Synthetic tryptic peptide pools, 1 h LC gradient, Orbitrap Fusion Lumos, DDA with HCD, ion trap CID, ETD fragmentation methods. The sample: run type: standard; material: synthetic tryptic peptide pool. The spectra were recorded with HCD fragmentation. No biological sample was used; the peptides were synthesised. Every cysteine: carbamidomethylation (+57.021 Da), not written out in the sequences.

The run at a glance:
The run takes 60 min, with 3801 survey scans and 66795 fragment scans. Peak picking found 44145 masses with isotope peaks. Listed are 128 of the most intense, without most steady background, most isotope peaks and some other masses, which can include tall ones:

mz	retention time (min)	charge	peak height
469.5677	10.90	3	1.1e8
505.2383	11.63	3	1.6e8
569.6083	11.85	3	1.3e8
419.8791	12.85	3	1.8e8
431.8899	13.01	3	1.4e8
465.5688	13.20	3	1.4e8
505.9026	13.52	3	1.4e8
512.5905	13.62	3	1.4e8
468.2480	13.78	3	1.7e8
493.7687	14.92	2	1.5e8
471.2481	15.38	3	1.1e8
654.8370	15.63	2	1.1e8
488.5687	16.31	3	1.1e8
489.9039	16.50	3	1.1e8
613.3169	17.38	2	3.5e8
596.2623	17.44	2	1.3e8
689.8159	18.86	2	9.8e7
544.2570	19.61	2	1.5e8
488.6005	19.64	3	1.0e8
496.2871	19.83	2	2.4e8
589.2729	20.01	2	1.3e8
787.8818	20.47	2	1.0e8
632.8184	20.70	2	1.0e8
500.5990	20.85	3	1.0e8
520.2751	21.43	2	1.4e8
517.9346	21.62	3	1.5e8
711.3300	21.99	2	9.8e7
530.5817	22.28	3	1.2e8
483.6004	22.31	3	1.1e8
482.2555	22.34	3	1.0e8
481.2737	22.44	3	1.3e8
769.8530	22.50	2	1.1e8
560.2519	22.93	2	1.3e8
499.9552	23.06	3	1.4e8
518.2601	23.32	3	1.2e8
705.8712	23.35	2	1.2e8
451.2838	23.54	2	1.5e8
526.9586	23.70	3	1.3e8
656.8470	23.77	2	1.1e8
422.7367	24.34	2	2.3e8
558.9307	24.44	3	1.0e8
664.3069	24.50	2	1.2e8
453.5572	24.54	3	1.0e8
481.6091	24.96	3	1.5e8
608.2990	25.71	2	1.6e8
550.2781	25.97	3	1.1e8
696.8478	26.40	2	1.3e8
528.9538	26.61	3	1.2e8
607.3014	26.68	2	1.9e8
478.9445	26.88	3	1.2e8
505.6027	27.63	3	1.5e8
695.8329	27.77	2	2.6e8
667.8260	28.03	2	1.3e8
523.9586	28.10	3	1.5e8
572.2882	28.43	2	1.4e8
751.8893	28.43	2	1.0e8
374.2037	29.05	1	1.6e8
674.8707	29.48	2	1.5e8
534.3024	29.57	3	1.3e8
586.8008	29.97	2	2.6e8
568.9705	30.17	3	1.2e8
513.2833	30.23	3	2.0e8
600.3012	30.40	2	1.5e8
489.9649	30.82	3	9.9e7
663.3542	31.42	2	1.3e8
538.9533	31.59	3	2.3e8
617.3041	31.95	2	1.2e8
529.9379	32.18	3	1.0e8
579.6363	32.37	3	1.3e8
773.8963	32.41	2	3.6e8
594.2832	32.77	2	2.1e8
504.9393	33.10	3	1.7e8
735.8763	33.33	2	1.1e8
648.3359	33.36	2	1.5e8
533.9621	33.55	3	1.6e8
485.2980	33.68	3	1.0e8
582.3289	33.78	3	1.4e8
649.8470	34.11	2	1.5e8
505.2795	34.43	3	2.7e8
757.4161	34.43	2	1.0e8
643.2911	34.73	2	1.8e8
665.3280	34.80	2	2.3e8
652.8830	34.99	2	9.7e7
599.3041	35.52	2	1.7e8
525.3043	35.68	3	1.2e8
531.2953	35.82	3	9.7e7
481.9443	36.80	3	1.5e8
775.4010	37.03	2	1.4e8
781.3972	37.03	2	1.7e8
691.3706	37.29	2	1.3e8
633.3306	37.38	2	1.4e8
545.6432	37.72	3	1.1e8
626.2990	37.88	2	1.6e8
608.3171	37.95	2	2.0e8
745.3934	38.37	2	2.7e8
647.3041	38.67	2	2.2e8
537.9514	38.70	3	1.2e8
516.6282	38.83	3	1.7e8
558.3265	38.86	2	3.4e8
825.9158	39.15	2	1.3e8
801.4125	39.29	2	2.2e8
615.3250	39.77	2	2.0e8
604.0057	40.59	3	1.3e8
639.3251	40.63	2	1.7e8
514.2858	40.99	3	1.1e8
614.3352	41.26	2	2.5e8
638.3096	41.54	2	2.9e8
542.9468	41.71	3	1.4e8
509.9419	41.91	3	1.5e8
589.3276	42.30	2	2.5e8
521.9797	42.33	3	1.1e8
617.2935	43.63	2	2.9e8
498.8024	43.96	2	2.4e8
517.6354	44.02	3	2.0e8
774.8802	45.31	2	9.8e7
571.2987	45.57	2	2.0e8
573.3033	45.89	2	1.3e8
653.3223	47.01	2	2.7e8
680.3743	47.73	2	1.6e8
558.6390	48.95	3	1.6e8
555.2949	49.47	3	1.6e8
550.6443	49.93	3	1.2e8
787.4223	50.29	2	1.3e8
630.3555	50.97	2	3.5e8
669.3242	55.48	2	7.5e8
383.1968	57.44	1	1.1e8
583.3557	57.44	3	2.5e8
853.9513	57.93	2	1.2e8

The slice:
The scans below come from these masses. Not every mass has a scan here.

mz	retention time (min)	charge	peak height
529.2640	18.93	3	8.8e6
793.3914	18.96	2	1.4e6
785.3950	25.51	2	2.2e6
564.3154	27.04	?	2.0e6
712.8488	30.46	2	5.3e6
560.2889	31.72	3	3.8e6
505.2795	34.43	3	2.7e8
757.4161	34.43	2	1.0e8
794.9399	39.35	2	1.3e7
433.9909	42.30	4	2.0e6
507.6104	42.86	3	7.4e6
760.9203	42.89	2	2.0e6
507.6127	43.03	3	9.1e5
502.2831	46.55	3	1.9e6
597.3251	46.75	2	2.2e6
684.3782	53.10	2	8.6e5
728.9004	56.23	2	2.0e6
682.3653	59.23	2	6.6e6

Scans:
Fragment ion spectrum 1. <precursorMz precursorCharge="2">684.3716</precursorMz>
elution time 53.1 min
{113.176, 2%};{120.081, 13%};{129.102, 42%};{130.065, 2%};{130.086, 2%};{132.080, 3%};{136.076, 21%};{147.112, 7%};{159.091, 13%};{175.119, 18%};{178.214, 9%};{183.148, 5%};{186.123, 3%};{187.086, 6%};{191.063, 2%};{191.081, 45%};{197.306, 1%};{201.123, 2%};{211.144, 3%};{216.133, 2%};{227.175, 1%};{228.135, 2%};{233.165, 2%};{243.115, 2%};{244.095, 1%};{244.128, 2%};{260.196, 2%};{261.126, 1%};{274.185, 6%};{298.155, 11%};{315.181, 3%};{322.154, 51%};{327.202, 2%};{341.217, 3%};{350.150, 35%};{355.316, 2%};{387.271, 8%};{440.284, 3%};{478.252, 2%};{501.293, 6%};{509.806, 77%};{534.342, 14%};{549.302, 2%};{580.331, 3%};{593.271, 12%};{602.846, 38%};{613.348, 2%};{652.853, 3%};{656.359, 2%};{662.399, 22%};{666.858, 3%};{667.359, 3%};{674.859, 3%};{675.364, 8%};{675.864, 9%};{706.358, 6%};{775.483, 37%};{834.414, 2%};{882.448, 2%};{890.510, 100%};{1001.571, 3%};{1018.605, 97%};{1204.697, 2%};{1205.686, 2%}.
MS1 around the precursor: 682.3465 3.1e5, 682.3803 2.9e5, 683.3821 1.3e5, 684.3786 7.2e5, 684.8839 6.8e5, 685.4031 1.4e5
Fragment annotation:
- 175.119: y1 +R
- 274.185: y2 +V
- 387.271: y3 +L
- 534.342: y4 +F
- 662.399: y5 +Q
- 775.483: y6 +L
- 890.510: y7 +D
- 1018.605: y8 +K
- 509.806: y8++
- 602.846: y9++ +W
- 350.150: b2 +YW
- 593.271: b4 +KD
- 706.358: b5 +L
- 834.414: b6 +Q
- 1001.571: y8-NH3
- 501.293: y8-NH3++
- 322.154: a2
- 675.864: p-NH3++
- 216.133: internal-KD-CO
- 244.128: internal-KD
- 315.181: internal-WK
- 120.081: Imm-F
- 136.076: Imm-Y
- 159.091: Imm-W
Top hit: YWKDLQFLVR
Match confidence: 0.90

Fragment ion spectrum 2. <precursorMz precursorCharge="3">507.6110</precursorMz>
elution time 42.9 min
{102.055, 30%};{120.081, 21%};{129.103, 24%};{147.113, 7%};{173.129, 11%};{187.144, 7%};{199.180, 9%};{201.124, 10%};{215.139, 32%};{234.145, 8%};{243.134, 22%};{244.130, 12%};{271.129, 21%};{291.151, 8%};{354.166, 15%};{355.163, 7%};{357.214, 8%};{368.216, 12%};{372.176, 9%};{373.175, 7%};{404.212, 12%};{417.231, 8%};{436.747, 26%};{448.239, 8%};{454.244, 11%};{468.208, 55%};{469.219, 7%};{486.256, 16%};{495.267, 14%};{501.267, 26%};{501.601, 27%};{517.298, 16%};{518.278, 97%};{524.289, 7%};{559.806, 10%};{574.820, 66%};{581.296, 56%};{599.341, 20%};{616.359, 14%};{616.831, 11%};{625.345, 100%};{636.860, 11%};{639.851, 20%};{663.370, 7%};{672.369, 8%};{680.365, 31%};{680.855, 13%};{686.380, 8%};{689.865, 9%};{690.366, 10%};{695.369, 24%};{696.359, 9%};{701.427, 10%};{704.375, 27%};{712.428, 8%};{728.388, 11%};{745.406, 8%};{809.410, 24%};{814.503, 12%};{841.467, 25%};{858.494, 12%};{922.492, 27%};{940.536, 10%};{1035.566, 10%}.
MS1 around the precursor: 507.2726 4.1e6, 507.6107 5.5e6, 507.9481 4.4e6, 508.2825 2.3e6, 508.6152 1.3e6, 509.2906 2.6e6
Fragment annotation:
- 147.113: y1 +K
- 234.145: y2 +S
- 468.208: y4 +SM[Oxidation]
- 581.296: y5 +L
- 291.151: y5++
- 680.365: y6 +V
- 809.410: y7 +E
- 922.492: y8 +L
- 1035.566: y9 +I
- 639.851: y11++ +DK
- 704.375: y12++ +E
- 243.134: b2 +IE
- 486.256: b4 +DK
- 599.341: b5 +I
- 712.428: b6 +L
- 841.467: b7 +E
- 940.536: b8 +V
- 129.103: y1-H2O
- 404.212: y4-CH4SO
- 517.298: y5-CH4SO
- 616.359: y6-CH4SO
- 745.406: y7-CH4SO
- 858.494: y8-CH4SO
- 672.369: y12-CH4SO++
- 695.369: y12-H2O++
- 215.139: a2
- 173.129: internal-LS-CO
- 201.124: internal-LS
- 244.130: internal-DK
- 355.163: internal-EDK-H2O
- 357.214: internal-DKI
- 373.175: internal-EDK
- 102.055: Imm-E
- 469.219: y4 iso1
Top hit: IEDKILEVLSM[Oxidation]SK
Match confidence: 0.90

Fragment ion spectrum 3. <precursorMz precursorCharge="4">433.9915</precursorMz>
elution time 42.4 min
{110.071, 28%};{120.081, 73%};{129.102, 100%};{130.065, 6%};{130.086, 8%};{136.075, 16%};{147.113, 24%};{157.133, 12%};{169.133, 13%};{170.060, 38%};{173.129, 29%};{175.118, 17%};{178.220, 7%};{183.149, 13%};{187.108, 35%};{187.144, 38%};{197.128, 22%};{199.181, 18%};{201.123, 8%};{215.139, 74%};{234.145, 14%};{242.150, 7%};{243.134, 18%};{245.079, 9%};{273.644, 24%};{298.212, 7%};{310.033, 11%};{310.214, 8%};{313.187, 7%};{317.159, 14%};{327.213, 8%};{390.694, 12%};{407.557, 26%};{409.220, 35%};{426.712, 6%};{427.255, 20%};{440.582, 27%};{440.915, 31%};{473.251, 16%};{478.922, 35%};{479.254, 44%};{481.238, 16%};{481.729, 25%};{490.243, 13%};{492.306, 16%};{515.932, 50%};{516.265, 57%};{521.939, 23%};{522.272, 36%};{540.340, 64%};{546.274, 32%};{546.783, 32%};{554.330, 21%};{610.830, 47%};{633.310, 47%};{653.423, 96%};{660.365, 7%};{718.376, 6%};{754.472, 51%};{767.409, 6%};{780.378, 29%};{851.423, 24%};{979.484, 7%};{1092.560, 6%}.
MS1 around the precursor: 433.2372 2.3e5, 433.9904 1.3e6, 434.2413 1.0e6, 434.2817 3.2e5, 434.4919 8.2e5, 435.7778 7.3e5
Fragment annotation:
- 147.113: y1 +K
- 546.274: y6
- 273.644: y6++
- 780.378: y8 +PH
- 390.694: y8++
- 851.423: y9 +A
- 979.484: y10 +Q
- 490.243: y10++
- 754.472: b6
- 129.102: y1-H2O
- 130.086: y1-NH3
- 201.123: y2-NH3
- 481.238: y10-H2O++
- 481.729: y10-NH3++
- 110.071: Imm-H
Top hit: KRLQVEQAPHSSPGAK
Match confidence: 0.50

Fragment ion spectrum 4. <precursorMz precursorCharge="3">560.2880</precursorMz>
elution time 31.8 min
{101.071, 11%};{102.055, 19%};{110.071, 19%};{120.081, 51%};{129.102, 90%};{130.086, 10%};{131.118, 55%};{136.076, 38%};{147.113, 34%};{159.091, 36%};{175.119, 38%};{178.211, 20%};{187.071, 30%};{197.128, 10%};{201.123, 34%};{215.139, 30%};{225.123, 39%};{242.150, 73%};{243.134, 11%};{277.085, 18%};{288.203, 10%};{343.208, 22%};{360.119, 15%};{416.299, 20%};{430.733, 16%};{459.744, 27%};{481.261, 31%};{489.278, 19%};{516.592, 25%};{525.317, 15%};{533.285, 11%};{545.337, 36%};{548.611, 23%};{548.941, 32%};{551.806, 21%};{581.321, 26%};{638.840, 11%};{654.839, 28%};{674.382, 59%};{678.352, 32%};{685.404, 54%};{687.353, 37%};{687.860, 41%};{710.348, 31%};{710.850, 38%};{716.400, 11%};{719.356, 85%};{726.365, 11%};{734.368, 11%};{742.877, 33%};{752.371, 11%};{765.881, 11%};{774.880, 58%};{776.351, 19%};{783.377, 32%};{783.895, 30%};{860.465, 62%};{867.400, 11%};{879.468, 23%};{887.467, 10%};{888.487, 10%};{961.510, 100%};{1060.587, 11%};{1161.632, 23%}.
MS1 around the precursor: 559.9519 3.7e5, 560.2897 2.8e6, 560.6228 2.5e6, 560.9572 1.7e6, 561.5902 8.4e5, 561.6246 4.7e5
Fragment annotation:
- 175.119: y1 +R
- 288.203: y2 +L
- 416.299: y3 +K
- 545.337: y4 +E
- 674.382: y5 +E
- 860.465: y6 +W
- 430.733: y6++
- 961.510: y7 +T
- 481.261: y7++
- 1060.587: y8 +V
- 1161.632: y9 +T
- 581.321: y9++
- 654.839: y10++ +M[Oxidation]
- 719.356: y11++ +E
- 783.377: y12++ +Q
- 242.150: b2 +IQ
- 687.353: y11-CH4SO++
- 710.348: y11-H2O++
- 710.850: y11-NH3++
- 774.880: y12-NH3++
- 225.123: b2-NH3
- 201.123: internal-TV
- 277.085: internal-EM[Oxidation]
- 101.071: Imm-Q
- 102.055: Imm-E
- 159.091: Imm-W
- 687.860: y11-CH4SO++ iso1
Top hit: IQEM[Oxidation]TVTWEEKLR
Match confidence: 0.99

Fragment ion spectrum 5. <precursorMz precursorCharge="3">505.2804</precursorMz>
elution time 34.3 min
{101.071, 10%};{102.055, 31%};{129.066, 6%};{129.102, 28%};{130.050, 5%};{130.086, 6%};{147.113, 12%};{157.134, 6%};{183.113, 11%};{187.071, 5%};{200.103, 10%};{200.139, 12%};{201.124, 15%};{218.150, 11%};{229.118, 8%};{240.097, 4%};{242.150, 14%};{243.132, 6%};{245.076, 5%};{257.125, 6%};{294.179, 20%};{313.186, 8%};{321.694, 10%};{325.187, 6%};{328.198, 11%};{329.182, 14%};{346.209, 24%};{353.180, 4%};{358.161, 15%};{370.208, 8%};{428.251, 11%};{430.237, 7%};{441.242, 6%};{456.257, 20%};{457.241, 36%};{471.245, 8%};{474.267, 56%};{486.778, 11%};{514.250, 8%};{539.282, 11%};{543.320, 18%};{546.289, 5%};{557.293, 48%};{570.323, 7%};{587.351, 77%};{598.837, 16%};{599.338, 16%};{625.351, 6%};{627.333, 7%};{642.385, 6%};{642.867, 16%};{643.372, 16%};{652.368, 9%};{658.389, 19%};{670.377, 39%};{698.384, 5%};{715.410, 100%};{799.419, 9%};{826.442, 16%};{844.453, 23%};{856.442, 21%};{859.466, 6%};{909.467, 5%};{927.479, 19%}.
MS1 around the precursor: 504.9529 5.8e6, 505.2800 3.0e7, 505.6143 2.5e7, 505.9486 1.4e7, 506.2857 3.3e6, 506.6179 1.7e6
Fragment annotation:
- 147.113: y1 +K
- 218.150: y2 +A
- 346.209: y3 +Q
- 474.267: y4 +Q
- 587.351: y5 +L
- 294.179: y5++
- 658.389: y6 +A
- 715.410: y7 +G
- 844.453: y8 +E
- 200.139: b2 +AK
- 428.251: b4 +LD
- 557.293: b5 +E
- 670.377: b6 +L
- 799.419: b7 +E
- 856.442: b8 +G
- 927.479: b9 +A
- 129.102: y1-H2O
- 130.086: y1-NH3
- 201.124: y2-NH3
- 328.198: y3-H2O
- 329.182: y3-NH3
- 456.257: y4-H2O
- 457.241: y4-NH3
- 570.323: y5-NH3
- 698.384: y7-NH3
- 826.442: y8-H2O
- 183.113: b2-NH3
- 539.282: b5-H2O
- 652.368: b6-H2O
- 909.467: b9-H2O
- 642.385: a6
- 129.066: internal-GA
- 187.071: internal-EG
- 200.103: internal-QA
- 229.118: internal-LD
- 242.150: internal-LQ
- 243.132: internal-EL
- 245.076: internal-DE
- 257.125: internal-QQ
- 313.186: internal-ALQ
- 358.161: internal-LDE
- 370.208: internal-LQQ
- 441.242: internal-ALQQ
- 471.245: internal-LDEL
- 101.071: Imm-Q
- 102.055: Imm-E
Top hit: AKLDELEGALQQAK
Match confidence: 0.99

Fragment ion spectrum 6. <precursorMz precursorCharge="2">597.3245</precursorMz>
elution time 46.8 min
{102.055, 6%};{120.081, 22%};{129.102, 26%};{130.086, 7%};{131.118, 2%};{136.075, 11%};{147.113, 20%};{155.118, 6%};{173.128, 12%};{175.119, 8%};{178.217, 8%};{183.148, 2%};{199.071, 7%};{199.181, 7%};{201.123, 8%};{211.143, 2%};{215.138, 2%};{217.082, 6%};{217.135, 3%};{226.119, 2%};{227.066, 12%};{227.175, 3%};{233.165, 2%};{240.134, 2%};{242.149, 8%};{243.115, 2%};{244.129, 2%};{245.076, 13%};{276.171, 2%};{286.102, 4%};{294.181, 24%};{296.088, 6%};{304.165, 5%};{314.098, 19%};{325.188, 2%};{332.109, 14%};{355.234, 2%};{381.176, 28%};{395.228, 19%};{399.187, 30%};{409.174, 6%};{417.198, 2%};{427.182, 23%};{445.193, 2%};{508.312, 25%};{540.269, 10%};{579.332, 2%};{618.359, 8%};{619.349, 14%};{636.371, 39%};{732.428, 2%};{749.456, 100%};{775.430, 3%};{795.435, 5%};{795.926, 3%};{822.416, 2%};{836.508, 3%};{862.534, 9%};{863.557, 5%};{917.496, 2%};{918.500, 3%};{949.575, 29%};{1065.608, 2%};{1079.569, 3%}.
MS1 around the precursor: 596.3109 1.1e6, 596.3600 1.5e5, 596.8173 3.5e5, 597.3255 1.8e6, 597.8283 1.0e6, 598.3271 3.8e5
Fragment annotation:
- 147.113: y1 +K
- 294.181: y2 +F
- 395.228: y3 +T
- 508.312: y4 +L
- 636.371: y5 +Q
- 749.456: y6 +L
- 862.534: y7 +I
- 949.575: y8 +S
- 245.076: b2 +ED
- 332.109: b3 +S
- 445.193: b4 +I
- 129.102: y1-H2O
- 130.086: y1-NH3
- 276.171: y2-H2O
- 618.359: y5-H2O
- 619.349: y5-NH3
- 732.428: y6-NH3
- 227.066: b2-H2O
- 314.098: b3-H2O
- 427.182: b4-H2O
- 540.269: b5-H2O
- 102.055: a1
- 217.082: a2
- 417.198: a4
- 173.128: internal-SI-CO
- 199.181: internal-IL-CO
- 201.123: internal-SI
- 215.138: internal-LT
- 227.175: internal-IL
- 242.149: internal-LQ
- 355.234: internal-ILQ
- 120.081: Imm-F
Top hit: EDSILQLTFK
Match confidence: 0.99

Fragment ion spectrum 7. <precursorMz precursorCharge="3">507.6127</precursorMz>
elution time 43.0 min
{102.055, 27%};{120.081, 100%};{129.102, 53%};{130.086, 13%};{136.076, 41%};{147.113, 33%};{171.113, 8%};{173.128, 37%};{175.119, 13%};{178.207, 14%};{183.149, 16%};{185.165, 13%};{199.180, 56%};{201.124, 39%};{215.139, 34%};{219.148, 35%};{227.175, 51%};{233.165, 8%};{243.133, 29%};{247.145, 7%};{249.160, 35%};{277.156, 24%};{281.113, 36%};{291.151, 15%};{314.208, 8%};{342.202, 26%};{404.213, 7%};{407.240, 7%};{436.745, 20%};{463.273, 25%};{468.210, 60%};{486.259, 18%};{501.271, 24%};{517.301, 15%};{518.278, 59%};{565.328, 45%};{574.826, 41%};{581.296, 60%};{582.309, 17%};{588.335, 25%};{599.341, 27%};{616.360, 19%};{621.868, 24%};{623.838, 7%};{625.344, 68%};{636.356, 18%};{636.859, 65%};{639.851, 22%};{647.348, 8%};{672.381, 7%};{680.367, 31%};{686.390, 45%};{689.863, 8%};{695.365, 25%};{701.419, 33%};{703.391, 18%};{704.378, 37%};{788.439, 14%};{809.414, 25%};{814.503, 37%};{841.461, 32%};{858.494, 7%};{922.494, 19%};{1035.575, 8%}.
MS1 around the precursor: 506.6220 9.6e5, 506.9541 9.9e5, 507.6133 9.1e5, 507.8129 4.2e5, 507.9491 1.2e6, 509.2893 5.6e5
The same precursor as scan 2 and at about the same time. Recurring here: scan 2's y5, y5++, y6, y7, y8, y9, y11++ and y12++.
Fragment annotation:
- 147.113: y1 +K
- 468.210: y4 +SM[Oxidation]S
- 581.296: y5 +L
- 291.151: y5++
- 680.367: y6 +V
- 809.414: y7 +E
- 922.494: y8 +L
- 1035.575: y9 +I
- 639.851: y11++ +DK
- 704.378: y12++ +E
- 243.133: b2 +IE
- 486.259: b4 +DK
- 599.341: b5 +I
- 841.461: b7 +LE
- 129.102: y1-H2O
- 130.086: y1-NH3
- 404.213: y4-CH4SO
- 517.301: y5-CH4SO
- 616.360: y6-CH4SO
- 858.494: y8-CH4SO
- 672.381: y12-CH4SO++
- 695.365: y12-H2O++
- 582.309: b5-NH3
- 215.139: a2
- 342.202: internal-LEV
- 102.055: Imm-E
Top hit: IEDKILEVLSM[Oxidation]SK
Match confidence: 0.99

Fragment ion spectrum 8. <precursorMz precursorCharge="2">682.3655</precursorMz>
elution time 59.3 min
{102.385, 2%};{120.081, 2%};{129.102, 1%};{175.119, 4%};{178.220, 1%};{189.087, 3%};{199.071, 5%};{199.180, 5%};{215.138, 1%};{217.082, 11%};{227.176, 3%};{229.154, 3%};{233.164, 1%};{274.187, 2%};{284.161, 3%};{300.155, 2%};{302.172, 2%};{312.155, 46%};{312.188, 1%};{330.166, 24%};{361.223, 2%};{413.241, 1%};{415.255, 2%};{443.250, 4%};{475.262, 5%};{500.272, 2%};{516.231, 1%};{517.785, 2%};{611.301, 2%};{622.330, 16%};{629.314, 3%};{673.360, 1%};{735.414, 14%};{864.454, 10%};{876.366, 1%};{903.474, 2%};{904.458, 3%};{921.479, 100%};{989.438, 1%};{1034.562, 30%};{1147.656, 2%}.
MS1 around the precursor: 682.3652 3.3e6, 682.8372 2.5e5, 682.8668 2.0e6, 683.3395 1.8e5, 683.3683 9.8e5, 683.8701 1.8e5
Fragment annotation:
- 175.119: y1 +R
- 274.187: y2 +V
- 361.223: y3 +S
- 475.262: y4 +N
- 622.330: y5 +F
- 735.414: y6 +I
- 864.454: y7 +E
- 921.479: y8 +G
- 1034.562: y9 +I
- 517.785: y9++
- 1147.656: y10 +L
- 217.082: b2 +DT
- 330.166: b3 +L
- 443.250: b4 +I
- 500.272: b5 +G
- 629.314: b6 +E
- 903.474: y8-H2O
- 904.458: y8-NH3
- 199.071: b2-H2O
- 312.155: b3-H2O
- 611.301: b6-H2O
- 189.087: a2
- 302.172: a3
- 415.255: a4
- 673.360: p-H2O++
- 199.180: internal-LI-CO
- 215.138: internal-TL
- 227.176: internal-LI
- 300.155: internal-IGE
- 413.241: internal-LIGE
- 120.081: Imm-F
Top hit: DTLIGEIFNSVR
Match confidence: 0.99

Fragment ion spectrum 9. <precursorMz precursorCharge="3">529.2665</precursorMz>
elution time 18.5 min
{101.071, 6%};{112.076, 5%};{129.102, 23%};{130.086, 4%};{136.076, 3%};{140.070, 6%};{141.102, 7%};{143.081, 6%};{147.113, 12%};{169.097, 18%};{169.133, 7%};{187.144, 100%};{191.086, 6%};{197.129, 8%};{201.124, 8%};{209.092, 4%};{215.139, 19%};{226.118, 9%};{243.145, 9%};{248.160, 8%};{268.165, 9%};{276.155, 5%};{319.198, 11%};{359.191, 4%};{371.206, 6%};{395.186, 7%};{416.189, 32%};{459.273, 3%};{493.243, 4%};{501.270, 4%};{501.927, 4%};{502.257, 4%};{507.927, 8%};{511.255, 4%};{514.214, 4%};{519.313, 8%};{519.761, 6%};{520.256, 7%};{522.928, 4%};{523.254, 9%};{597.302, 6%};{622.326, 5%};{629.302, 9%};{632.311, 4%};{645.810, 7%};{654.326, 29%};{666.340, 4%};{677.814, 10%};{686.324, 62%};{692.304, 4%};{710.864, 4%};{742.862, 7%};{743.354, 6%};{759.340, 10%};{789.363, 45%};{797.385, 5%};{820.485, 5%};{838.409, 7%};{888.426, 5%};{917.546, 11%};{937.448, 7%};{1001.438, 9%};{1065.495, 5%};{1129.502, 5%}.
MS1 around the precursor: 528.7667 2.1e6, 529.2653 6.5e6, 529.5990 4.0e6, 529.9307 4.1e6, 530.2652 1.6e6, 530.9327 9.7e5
Fragment annotation:
- 147.113: y1 +K
- 248.160: y2 +T
- 319.198: y3 +A
- 519.313: y5 +SI
- 666.340: y6 +M[Oxidation]
- 797.385: y7 +M
- 1001.438: y9 +GM[Oxidation]
- 1129.502: y10 +Q
- 629.302: y11++ +K
- 686.324: y12++ +N
- 742.862: y13++ +L
- 215.139: b2 +TL
- 129.102: y1-H2O
- 130.086: y1-NH3
- 937.448: y9-CH4SO
- 1065.495: y10-CH4SO
- 597.302: y11-CH4SO++
- 654.326: y12-CH4SO++
- 677.814: y12-NH3++
- 710.864: y13-CH4SO++
- 197.129: b2-H2O
- 187.144: a2
- 507.927: p-CH4SO+++
- 523.254: p-H2O+++
- 201.124: internal-SI
- 243.145: internal-NK
- 371.206: internal-NKQ
- 101.071: Imm-Q
- 743.354: y13++ iso1
Top hit: TLNKQGM[Oxidation]MM[Oxidation]SIATK
Match confidence: 0.85

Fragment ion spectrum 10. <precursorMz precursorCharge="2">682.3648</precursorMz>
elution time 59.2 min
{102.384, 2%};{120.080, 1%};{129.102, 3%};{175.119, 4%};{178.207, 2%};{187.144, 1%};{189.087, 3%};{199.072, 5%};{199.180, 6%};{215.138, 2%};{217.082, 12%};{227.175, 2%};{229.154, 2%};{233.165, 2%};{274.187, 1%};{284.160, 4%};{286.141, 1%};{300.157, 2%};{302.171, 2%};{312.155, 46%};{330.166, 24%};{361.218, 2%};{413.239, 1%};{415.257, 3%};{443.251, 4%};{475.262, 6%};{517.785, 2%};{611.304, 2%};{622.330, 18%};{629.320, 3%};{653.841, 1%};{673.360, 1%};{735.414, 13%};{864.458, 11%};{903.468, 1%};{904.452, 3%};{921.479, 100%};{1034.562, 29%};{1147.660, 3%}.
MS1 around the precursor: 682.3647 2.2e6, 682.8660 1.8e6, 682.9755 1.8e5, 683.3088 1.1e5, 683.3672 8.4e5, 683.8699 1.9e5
Same precursor as scan 8 and at about the same time. Shared peaks include that scan's y3, y4, y5, y6, y7, y8, y9 and y9++.
Fragment annotation:
- 175.119: y1 +R
- 274.187: y2 +V
- 361.218: y3 +S
- 475.262: y4 +N
- 622.330: y5 +F
- 735.414: y6 +I
- 864.458: y7 +E
- 921.479: y8 +G
- 1034.562: y9 +I
- 517.785: y9++
- 217.082: b2 +DT
- 330.166: b3 +L
- 443.251: b4 +I
- 629.320: b6 +GE
- 903.468: y8-H2O
- 904.452: y8-NH3
- 199.072: b2-H2O
- 312.155: b3-H2O
- 611.304: b6-H2O
- 189.087: a2
- 302.171: a3
- 415.257: a4
- 673.360: p-H2O++
- 187.144: internal-TL-CO
- 199.180: internal-LI-CO
- 215.138: internal-TL
- 227.175: internal-LI
- 300.157: internal-IGE
- 413.239: internal-LIGE
- 120.080: Imm-F
Top hit: DTLIGEIFNSVR
Match confidence: 0.99

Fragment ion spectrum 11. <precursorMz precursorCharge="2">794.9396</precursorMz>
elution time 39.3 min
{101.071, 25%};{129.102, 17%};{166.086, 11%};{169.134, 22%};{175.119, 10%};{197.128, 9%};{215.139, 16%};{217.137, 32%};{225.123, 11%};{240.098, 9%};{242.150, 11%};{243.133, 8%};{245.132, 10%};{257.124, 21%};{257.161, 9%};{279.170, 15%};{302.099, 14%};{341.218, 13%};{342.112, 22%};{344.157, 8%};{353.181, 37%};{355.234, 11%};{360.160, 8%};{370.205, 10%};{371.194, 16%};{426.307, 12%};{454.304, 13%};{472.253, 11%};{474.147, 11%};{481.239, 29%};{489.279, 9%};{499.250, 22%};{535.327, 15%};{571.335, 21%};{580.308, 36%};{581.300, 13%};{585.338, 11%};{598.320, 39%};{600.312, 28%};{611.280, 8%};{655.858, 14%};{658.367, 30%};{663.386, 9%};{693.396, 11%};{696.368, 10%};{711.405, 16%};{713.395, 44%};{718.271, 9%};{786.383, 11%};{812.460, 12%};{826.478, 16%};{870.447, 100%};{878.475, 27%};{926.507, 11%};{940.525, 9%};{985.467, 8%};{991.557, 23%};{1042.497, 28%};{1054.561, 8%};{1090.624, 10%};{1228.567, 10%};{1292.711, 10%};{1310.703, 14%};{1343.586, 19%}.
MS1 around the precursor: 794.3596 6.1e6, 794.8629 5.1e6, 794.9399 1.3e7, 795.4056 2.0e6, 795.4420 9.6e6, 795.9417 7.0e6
Fragment annotation:
- 166.086: y1 +F
- 279.170: y2 +I
- 535.327: y4 +KQ
- 663.386: y5 +Q
- 878.475: y7 +SQ
- 991.557: y8 +I
- 1090.624: y9 +V
- 243.133: b2 +EL
- 371.194: b3 +Q
- 499.250: b4 +Q
- 598.320: b5 +V
- 711.405: b6 +I
- 926.507: b8 +SQ
- 1054.561: b9 +Q
- 1310.703: b11 +KQ
- 655.858: b11++
- 225.123: b2-H2O
- 353.181: b3-H2O
- 481.239: b4-H2O
- 580.308: b5-H2O
- 581.300: b5-NH3
- 693.396: b6-H2O
- 1292.711: b11-H2O
- 215.139: a2
- 341.218: internal-QVI
- 344.157: internal-SQQ
- 370.205: internal-LQQ
- 472.253: internal-SQQK
- 101.071: Imm-Q
Top hit: ELQQVISQQKQIF
Match confidence: 0.99

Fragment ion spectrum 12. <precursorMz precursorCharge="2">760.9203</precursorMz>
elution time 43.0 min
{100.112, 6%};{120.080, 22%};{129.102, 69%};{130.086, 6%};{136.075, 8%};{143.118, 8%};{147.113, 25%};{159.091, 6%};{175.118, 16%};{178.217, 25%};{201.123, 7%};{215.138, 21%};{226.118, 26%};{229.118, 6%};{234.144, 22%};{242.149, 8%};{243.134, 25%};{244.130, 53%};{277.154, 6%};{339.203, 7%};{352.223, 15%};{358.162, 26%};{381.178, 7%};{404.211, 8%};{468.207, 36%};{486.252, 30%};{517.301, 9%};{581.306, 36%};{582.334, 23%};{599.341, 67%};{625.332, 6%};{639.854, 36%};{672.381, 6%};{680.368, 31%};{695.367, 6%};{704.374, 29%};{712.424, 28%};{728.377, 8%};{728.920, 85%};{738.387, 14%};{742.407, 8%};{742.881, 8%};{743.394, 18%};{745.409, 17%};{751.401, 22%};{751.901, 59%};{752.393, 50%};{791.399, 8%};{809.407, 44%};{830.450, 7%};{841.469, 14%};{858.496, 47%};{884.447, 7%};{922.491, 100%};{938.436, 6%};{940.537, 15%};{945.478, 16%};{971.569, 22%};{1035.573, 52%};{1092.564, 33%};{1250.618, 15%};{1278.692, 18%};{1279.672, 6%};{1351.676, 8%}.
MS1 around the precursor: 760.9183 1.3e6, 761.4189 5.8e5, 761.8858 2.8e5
Same neutral mass as scan 7, in a different charge state and at about the same time. The peaks in common include that scan's y4, y5, y6, y7, y8, y9, y11++ and y12++.
Fragment annotation:
- 147.113: y1 +K
- 234.144: y2 +S
- 381.178: y3 +M[Oxidation]
- 468.207: y4 +S
- 581.306: y5 +L
- 680.368: y6 +V
- 809.407: y7 +E
- 922.491: y8 +L
- 1035.573: y9 +I
- 582.334: y10++ +K
- 1278.692: y11 +D
- 639.854: y11++
- 704.374: y12++ +E
- 243.134: b2 +IE
- 358.162: b3 +D
- 486.252: b4 +K
- 599.341: b5 +I
- 712.424: b6 +L
- 841.469: b7 +E
- 940.537: b8 +V
- 129.102: y1-H2O
- 130.086: y1-NH3
- 404.211: y4-CH4SO
- 517.301: y5-CH4SO
- 745.409: y7-CH4SO
- 791.399: y7-H2O
- 858.496: y8-CH4SO
- 971.569: y9-CH4SO
- 672.381: y12-CH4SO++
- 695.367: y12-H2O++
- 215.138: a2
- 728.920: p-CH4SO++
- 751.901: p-H2O++
- 752.393: p-NH3++
- 201.123: internal-LS
- 229.118: internal-EV
- 244.130: internal-DK
Top hit: IEDKILEVLSM[Oxidation]SK
Match confidence: 0.99

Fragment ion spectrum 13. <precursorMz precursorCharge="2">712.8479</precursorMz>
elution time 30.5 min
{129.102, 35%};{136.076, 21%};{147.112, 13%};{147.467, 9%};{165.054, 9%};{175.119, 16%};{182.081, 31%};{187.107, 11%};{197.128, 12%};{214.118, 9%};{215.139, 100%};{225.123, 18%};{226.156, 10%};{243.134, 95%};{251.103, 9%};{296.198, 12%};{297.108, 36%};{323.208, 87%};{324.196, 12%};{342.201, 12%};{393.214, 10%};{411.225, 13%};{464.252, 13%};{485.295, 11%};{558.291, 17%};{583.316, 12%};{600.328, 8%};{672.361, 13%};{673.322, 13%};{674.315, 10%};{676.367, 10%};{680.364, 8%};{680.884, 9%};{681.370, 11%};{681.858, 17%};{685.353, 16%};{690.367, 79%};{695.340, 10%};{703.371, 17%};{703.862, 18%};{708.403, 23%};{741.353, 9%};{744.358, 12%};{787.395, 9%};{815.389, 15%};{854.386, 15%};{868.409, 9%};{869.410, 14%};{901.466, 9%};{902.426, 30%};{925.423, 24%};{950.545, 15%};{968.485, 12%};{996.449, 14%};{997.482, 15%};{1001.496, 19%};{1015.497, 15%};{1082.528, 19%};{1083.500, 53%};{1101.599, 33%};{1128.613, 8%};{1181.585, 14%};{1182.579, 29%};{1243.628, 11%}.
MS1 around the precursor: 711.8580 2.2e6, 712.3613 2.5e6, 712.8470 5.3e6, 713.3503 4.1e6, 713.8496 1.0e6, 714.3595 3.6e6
Fragment annotation:
- 182.081: y1 +Y
- 297.108: y2 +D
- 854.386: y7
- 925.423: y8 +A
- 996.449: y9 +A
- 1083.500: y10 +S
- 1182.579: y11 +V
- 243.134: b2 +EL
- 342.201: b3 +V
- 901.466: b9
- 1015.497: b10 +N
- 1128.613: b11 +L
- 1243.628: b12 +D
- 225.123: b2-H2O
- 324.196: b3-H2O
- 411.225: b4-H2O
- 997.482: b10-H2O
- 215.139: a2
- 187.107: internal-VS
- 136.076: Imm-Y
Top hit: ELVSAAKSDNLDY
Match confidence: 0.99

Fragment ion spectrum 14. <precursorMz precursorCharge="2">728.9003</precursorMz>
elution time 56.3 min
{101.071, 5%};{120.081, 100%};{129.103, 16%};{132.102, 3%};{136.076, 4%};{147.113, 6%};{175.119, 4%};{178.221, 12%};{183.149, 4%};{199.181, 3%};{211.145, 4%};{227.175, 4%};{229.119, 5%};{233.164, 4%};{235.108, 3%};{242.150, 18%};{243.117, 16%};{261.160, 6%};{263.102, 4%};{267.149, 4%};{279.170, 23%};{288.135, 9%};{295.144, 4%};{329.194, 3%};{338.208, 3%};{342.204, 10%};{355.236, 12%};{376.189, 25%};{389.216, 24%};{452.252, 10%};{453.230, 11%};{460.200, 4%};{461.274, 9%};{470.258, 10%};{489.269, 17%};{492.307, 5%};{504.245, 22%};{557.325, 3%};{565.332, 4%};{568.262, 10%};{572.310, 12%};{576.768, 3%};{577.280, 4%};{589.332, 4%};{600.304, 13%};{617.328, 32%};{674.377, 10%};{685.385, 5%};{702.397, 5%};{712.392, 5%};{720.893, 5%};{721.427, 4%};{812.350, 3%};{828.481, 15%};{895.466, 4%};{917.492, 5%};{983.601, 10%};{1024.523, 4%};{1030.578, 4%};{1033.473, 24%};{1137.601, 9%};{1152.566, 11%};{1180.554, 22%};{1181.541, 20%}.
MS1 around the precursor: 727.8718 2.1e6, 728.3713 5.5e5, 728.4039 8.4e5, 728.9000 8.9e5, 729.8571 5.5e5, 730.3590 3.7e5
Fragment annotation: -
Top hit: no confident match

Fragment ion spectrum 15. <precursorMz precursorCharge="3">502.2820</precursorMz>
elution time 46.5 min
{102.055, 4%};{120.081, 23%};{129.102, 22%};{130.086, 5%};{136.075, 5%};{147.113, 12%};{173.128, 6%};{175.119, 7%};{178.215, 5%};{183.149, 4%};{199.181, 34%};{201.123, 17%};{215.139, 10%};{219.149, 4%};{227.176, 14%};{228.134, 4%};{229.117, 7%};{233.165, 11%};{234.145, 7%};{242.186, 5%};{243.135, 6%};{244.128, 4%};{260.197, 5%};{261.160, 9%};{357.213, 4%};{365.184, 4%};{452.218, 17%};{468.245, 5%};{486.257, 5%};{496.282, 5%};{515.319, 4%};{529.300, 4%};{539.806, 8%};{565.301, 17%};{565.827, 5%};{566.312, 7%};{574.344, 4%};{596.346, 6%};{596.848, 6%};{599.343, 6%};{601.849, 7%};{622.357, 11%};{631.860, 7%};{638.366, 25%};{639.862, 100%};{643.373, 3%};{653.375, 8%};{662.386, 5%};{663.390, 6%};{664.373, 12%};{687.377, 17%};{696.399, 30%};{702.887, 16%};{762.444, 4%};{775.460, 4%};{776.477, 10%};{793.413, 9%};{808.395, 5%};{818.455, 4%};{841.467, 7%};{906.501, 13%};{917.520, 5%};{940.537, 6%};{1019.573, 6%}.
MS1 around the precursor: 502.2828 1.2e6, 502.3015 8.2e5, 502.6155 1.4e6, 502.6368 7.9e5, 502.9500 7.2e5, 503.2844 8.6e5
Relative to scan 2, the neutral mass is about 15.99 Da lighter. The peaks in common include that scan's b2, b4, b5, b7, b8, y1 and y2. Moved by the same mass: scan 2's y4 to 452.218, y5 to 565.301, y6 to 664.373, y7 to 793.413, y8 to 906.501.
Fragment annotation:
- 147.113: y1 +K
- 234.145: y2 +S
- 365.184: y3 +M
- 452.218: y4 +S
- 565.301: y5 +L
- 664.373: y6 +V
- 793.413: y7 +E
- 906.501: y8 +L
- 1019.573: y9 +I
- 574.344: y10++ +K
- 631.860: y11++ +D
- 243.135: b2 +IE
- 486.257: b4 +DK
- 599.343: b5 +I
- 841.467: b7 +LE
- 940.537: b8 +V
- 129.102: y1-H2O
- 130.086: y1-NH3
- 565.827: y10-NH3++
- 687.377: y12-H2O++
- 468.245: b4-H2O
- 215.139: a2
- 496.282: p-H2O+++
- 357.213: internal-DKI
- 102.055: Imm-E
- 566.312: y5 iso1
Top hit: IEDKILEVLSMSK
Match confidence: 0.99

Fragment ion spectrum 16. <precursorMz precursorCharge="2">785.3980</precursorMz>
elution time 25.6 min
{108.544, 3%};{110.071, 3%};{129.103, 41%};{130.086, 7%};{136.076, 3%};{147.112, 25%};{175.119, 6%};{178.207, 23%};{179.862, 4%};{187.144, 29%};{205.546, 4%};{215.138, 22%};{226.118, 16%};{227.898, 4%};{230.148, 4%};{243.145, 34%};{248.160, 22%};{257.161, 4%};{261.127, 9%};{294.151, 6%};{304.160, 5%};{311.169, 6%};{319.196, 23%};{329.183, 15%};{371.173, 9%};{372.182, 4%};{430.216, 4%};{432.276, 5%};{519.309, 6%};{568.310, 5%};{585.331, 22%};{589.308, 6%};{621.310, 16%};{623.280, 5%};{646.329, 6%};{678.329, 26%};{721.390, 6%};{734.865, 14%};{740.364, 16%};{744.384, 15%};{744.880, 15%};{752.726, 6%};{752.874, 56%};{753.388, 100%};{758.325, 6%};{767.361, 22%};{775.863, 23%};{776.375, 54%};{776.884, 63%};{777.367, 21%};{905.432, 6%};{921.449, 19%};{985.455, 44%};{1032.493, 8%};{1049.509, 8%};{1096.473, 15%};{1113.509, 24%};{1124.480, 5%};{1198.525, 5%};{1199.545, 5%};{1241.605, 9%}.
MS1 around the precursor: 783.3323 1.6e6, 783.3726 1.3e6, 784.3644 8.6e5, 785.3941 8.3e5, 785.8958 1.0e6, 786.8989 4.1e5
Fragment annotation:
- 147.112: y1 +K
- 248.160: y2 +T
- 319.196: y3 +A
- 432.276: y4 +I
- 519.309: y5 +S
- 985.455: y9
- 1113.509: y10 +Q
- 1241.605: y11 +K
- 621.310: y11++
- 678.329: y12++ +N
- 734.865: y13++ +L
- 215.138: b2 +TL
- 329.183: b3 +N
- 585.331: b5 +KQ
- 129.103: y1-H2O
- 130.086: y1-NH3
- 230.148: y2-H2O
- 921.449: y9-CH4SO
- 1049.509: y10-CH4SO
- 1096.473: y10-NH3
- 589.308: y11-CH4SO++
- 646.329: y12-CH4SO++
- 311.169: b3-H2O
- 568.310: b5-NH3
- 187.144: a2
- 753.388: p-CH4SO++
- 776.375: p-H2O++
- 776.884: p-NH3++
- 243.145: internal-NK
- 257.161: internal-KQ
Top hit: TLNKQGMM[Oxidation]MSIATK
Match confidence: 0.40
Other candidates: TLNKQGMMM[Oxidation]SIATK 0.30; TLNKQGM[Oxidation]MMSIATK 0.30
Positional isomers that this scan does not fully resolve.

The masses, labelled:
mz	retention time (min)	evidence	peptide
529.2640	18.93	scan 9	TLNKQGM[Oxidation]MM[Oxidation]SIATK
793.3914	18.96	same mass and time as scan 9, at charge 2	TLNKQGM[Oxidation]MM[Oxidation]SIATK
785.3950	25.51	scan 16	TLNKQGMM[Oxidation]MSIATK (site uncertain)
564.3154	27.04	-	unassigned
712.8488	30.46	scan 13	ELVSAAKSDNLDY
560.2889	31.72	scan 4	IQEM[Oxidation]TVTWEEKLR
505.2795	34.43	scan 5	AKLDELEGALQQAK
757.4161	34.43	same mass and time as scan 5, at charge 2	AKLDELEGALQQAK
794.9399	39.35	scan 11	ELQQVISQQKQIF
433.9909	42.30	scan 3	KRLQVEQAPHSSPGAK (uncertain)
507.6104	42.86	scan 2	IEDKILEVLSM[Oxidation]SK
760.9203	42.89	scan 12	IEDKILEVLSM[Oxidation]SK
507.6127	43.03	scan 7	IEDKILEVLSM[Oxidation]SK
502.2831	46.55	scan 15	IEDKILEVLSMSK
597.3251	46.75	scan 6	EDSILQLTFK
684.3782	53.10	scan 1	YWKDLQFLVR
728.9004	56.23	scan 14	unassigned
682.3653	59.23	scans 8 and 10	DTLIGEIFNSVR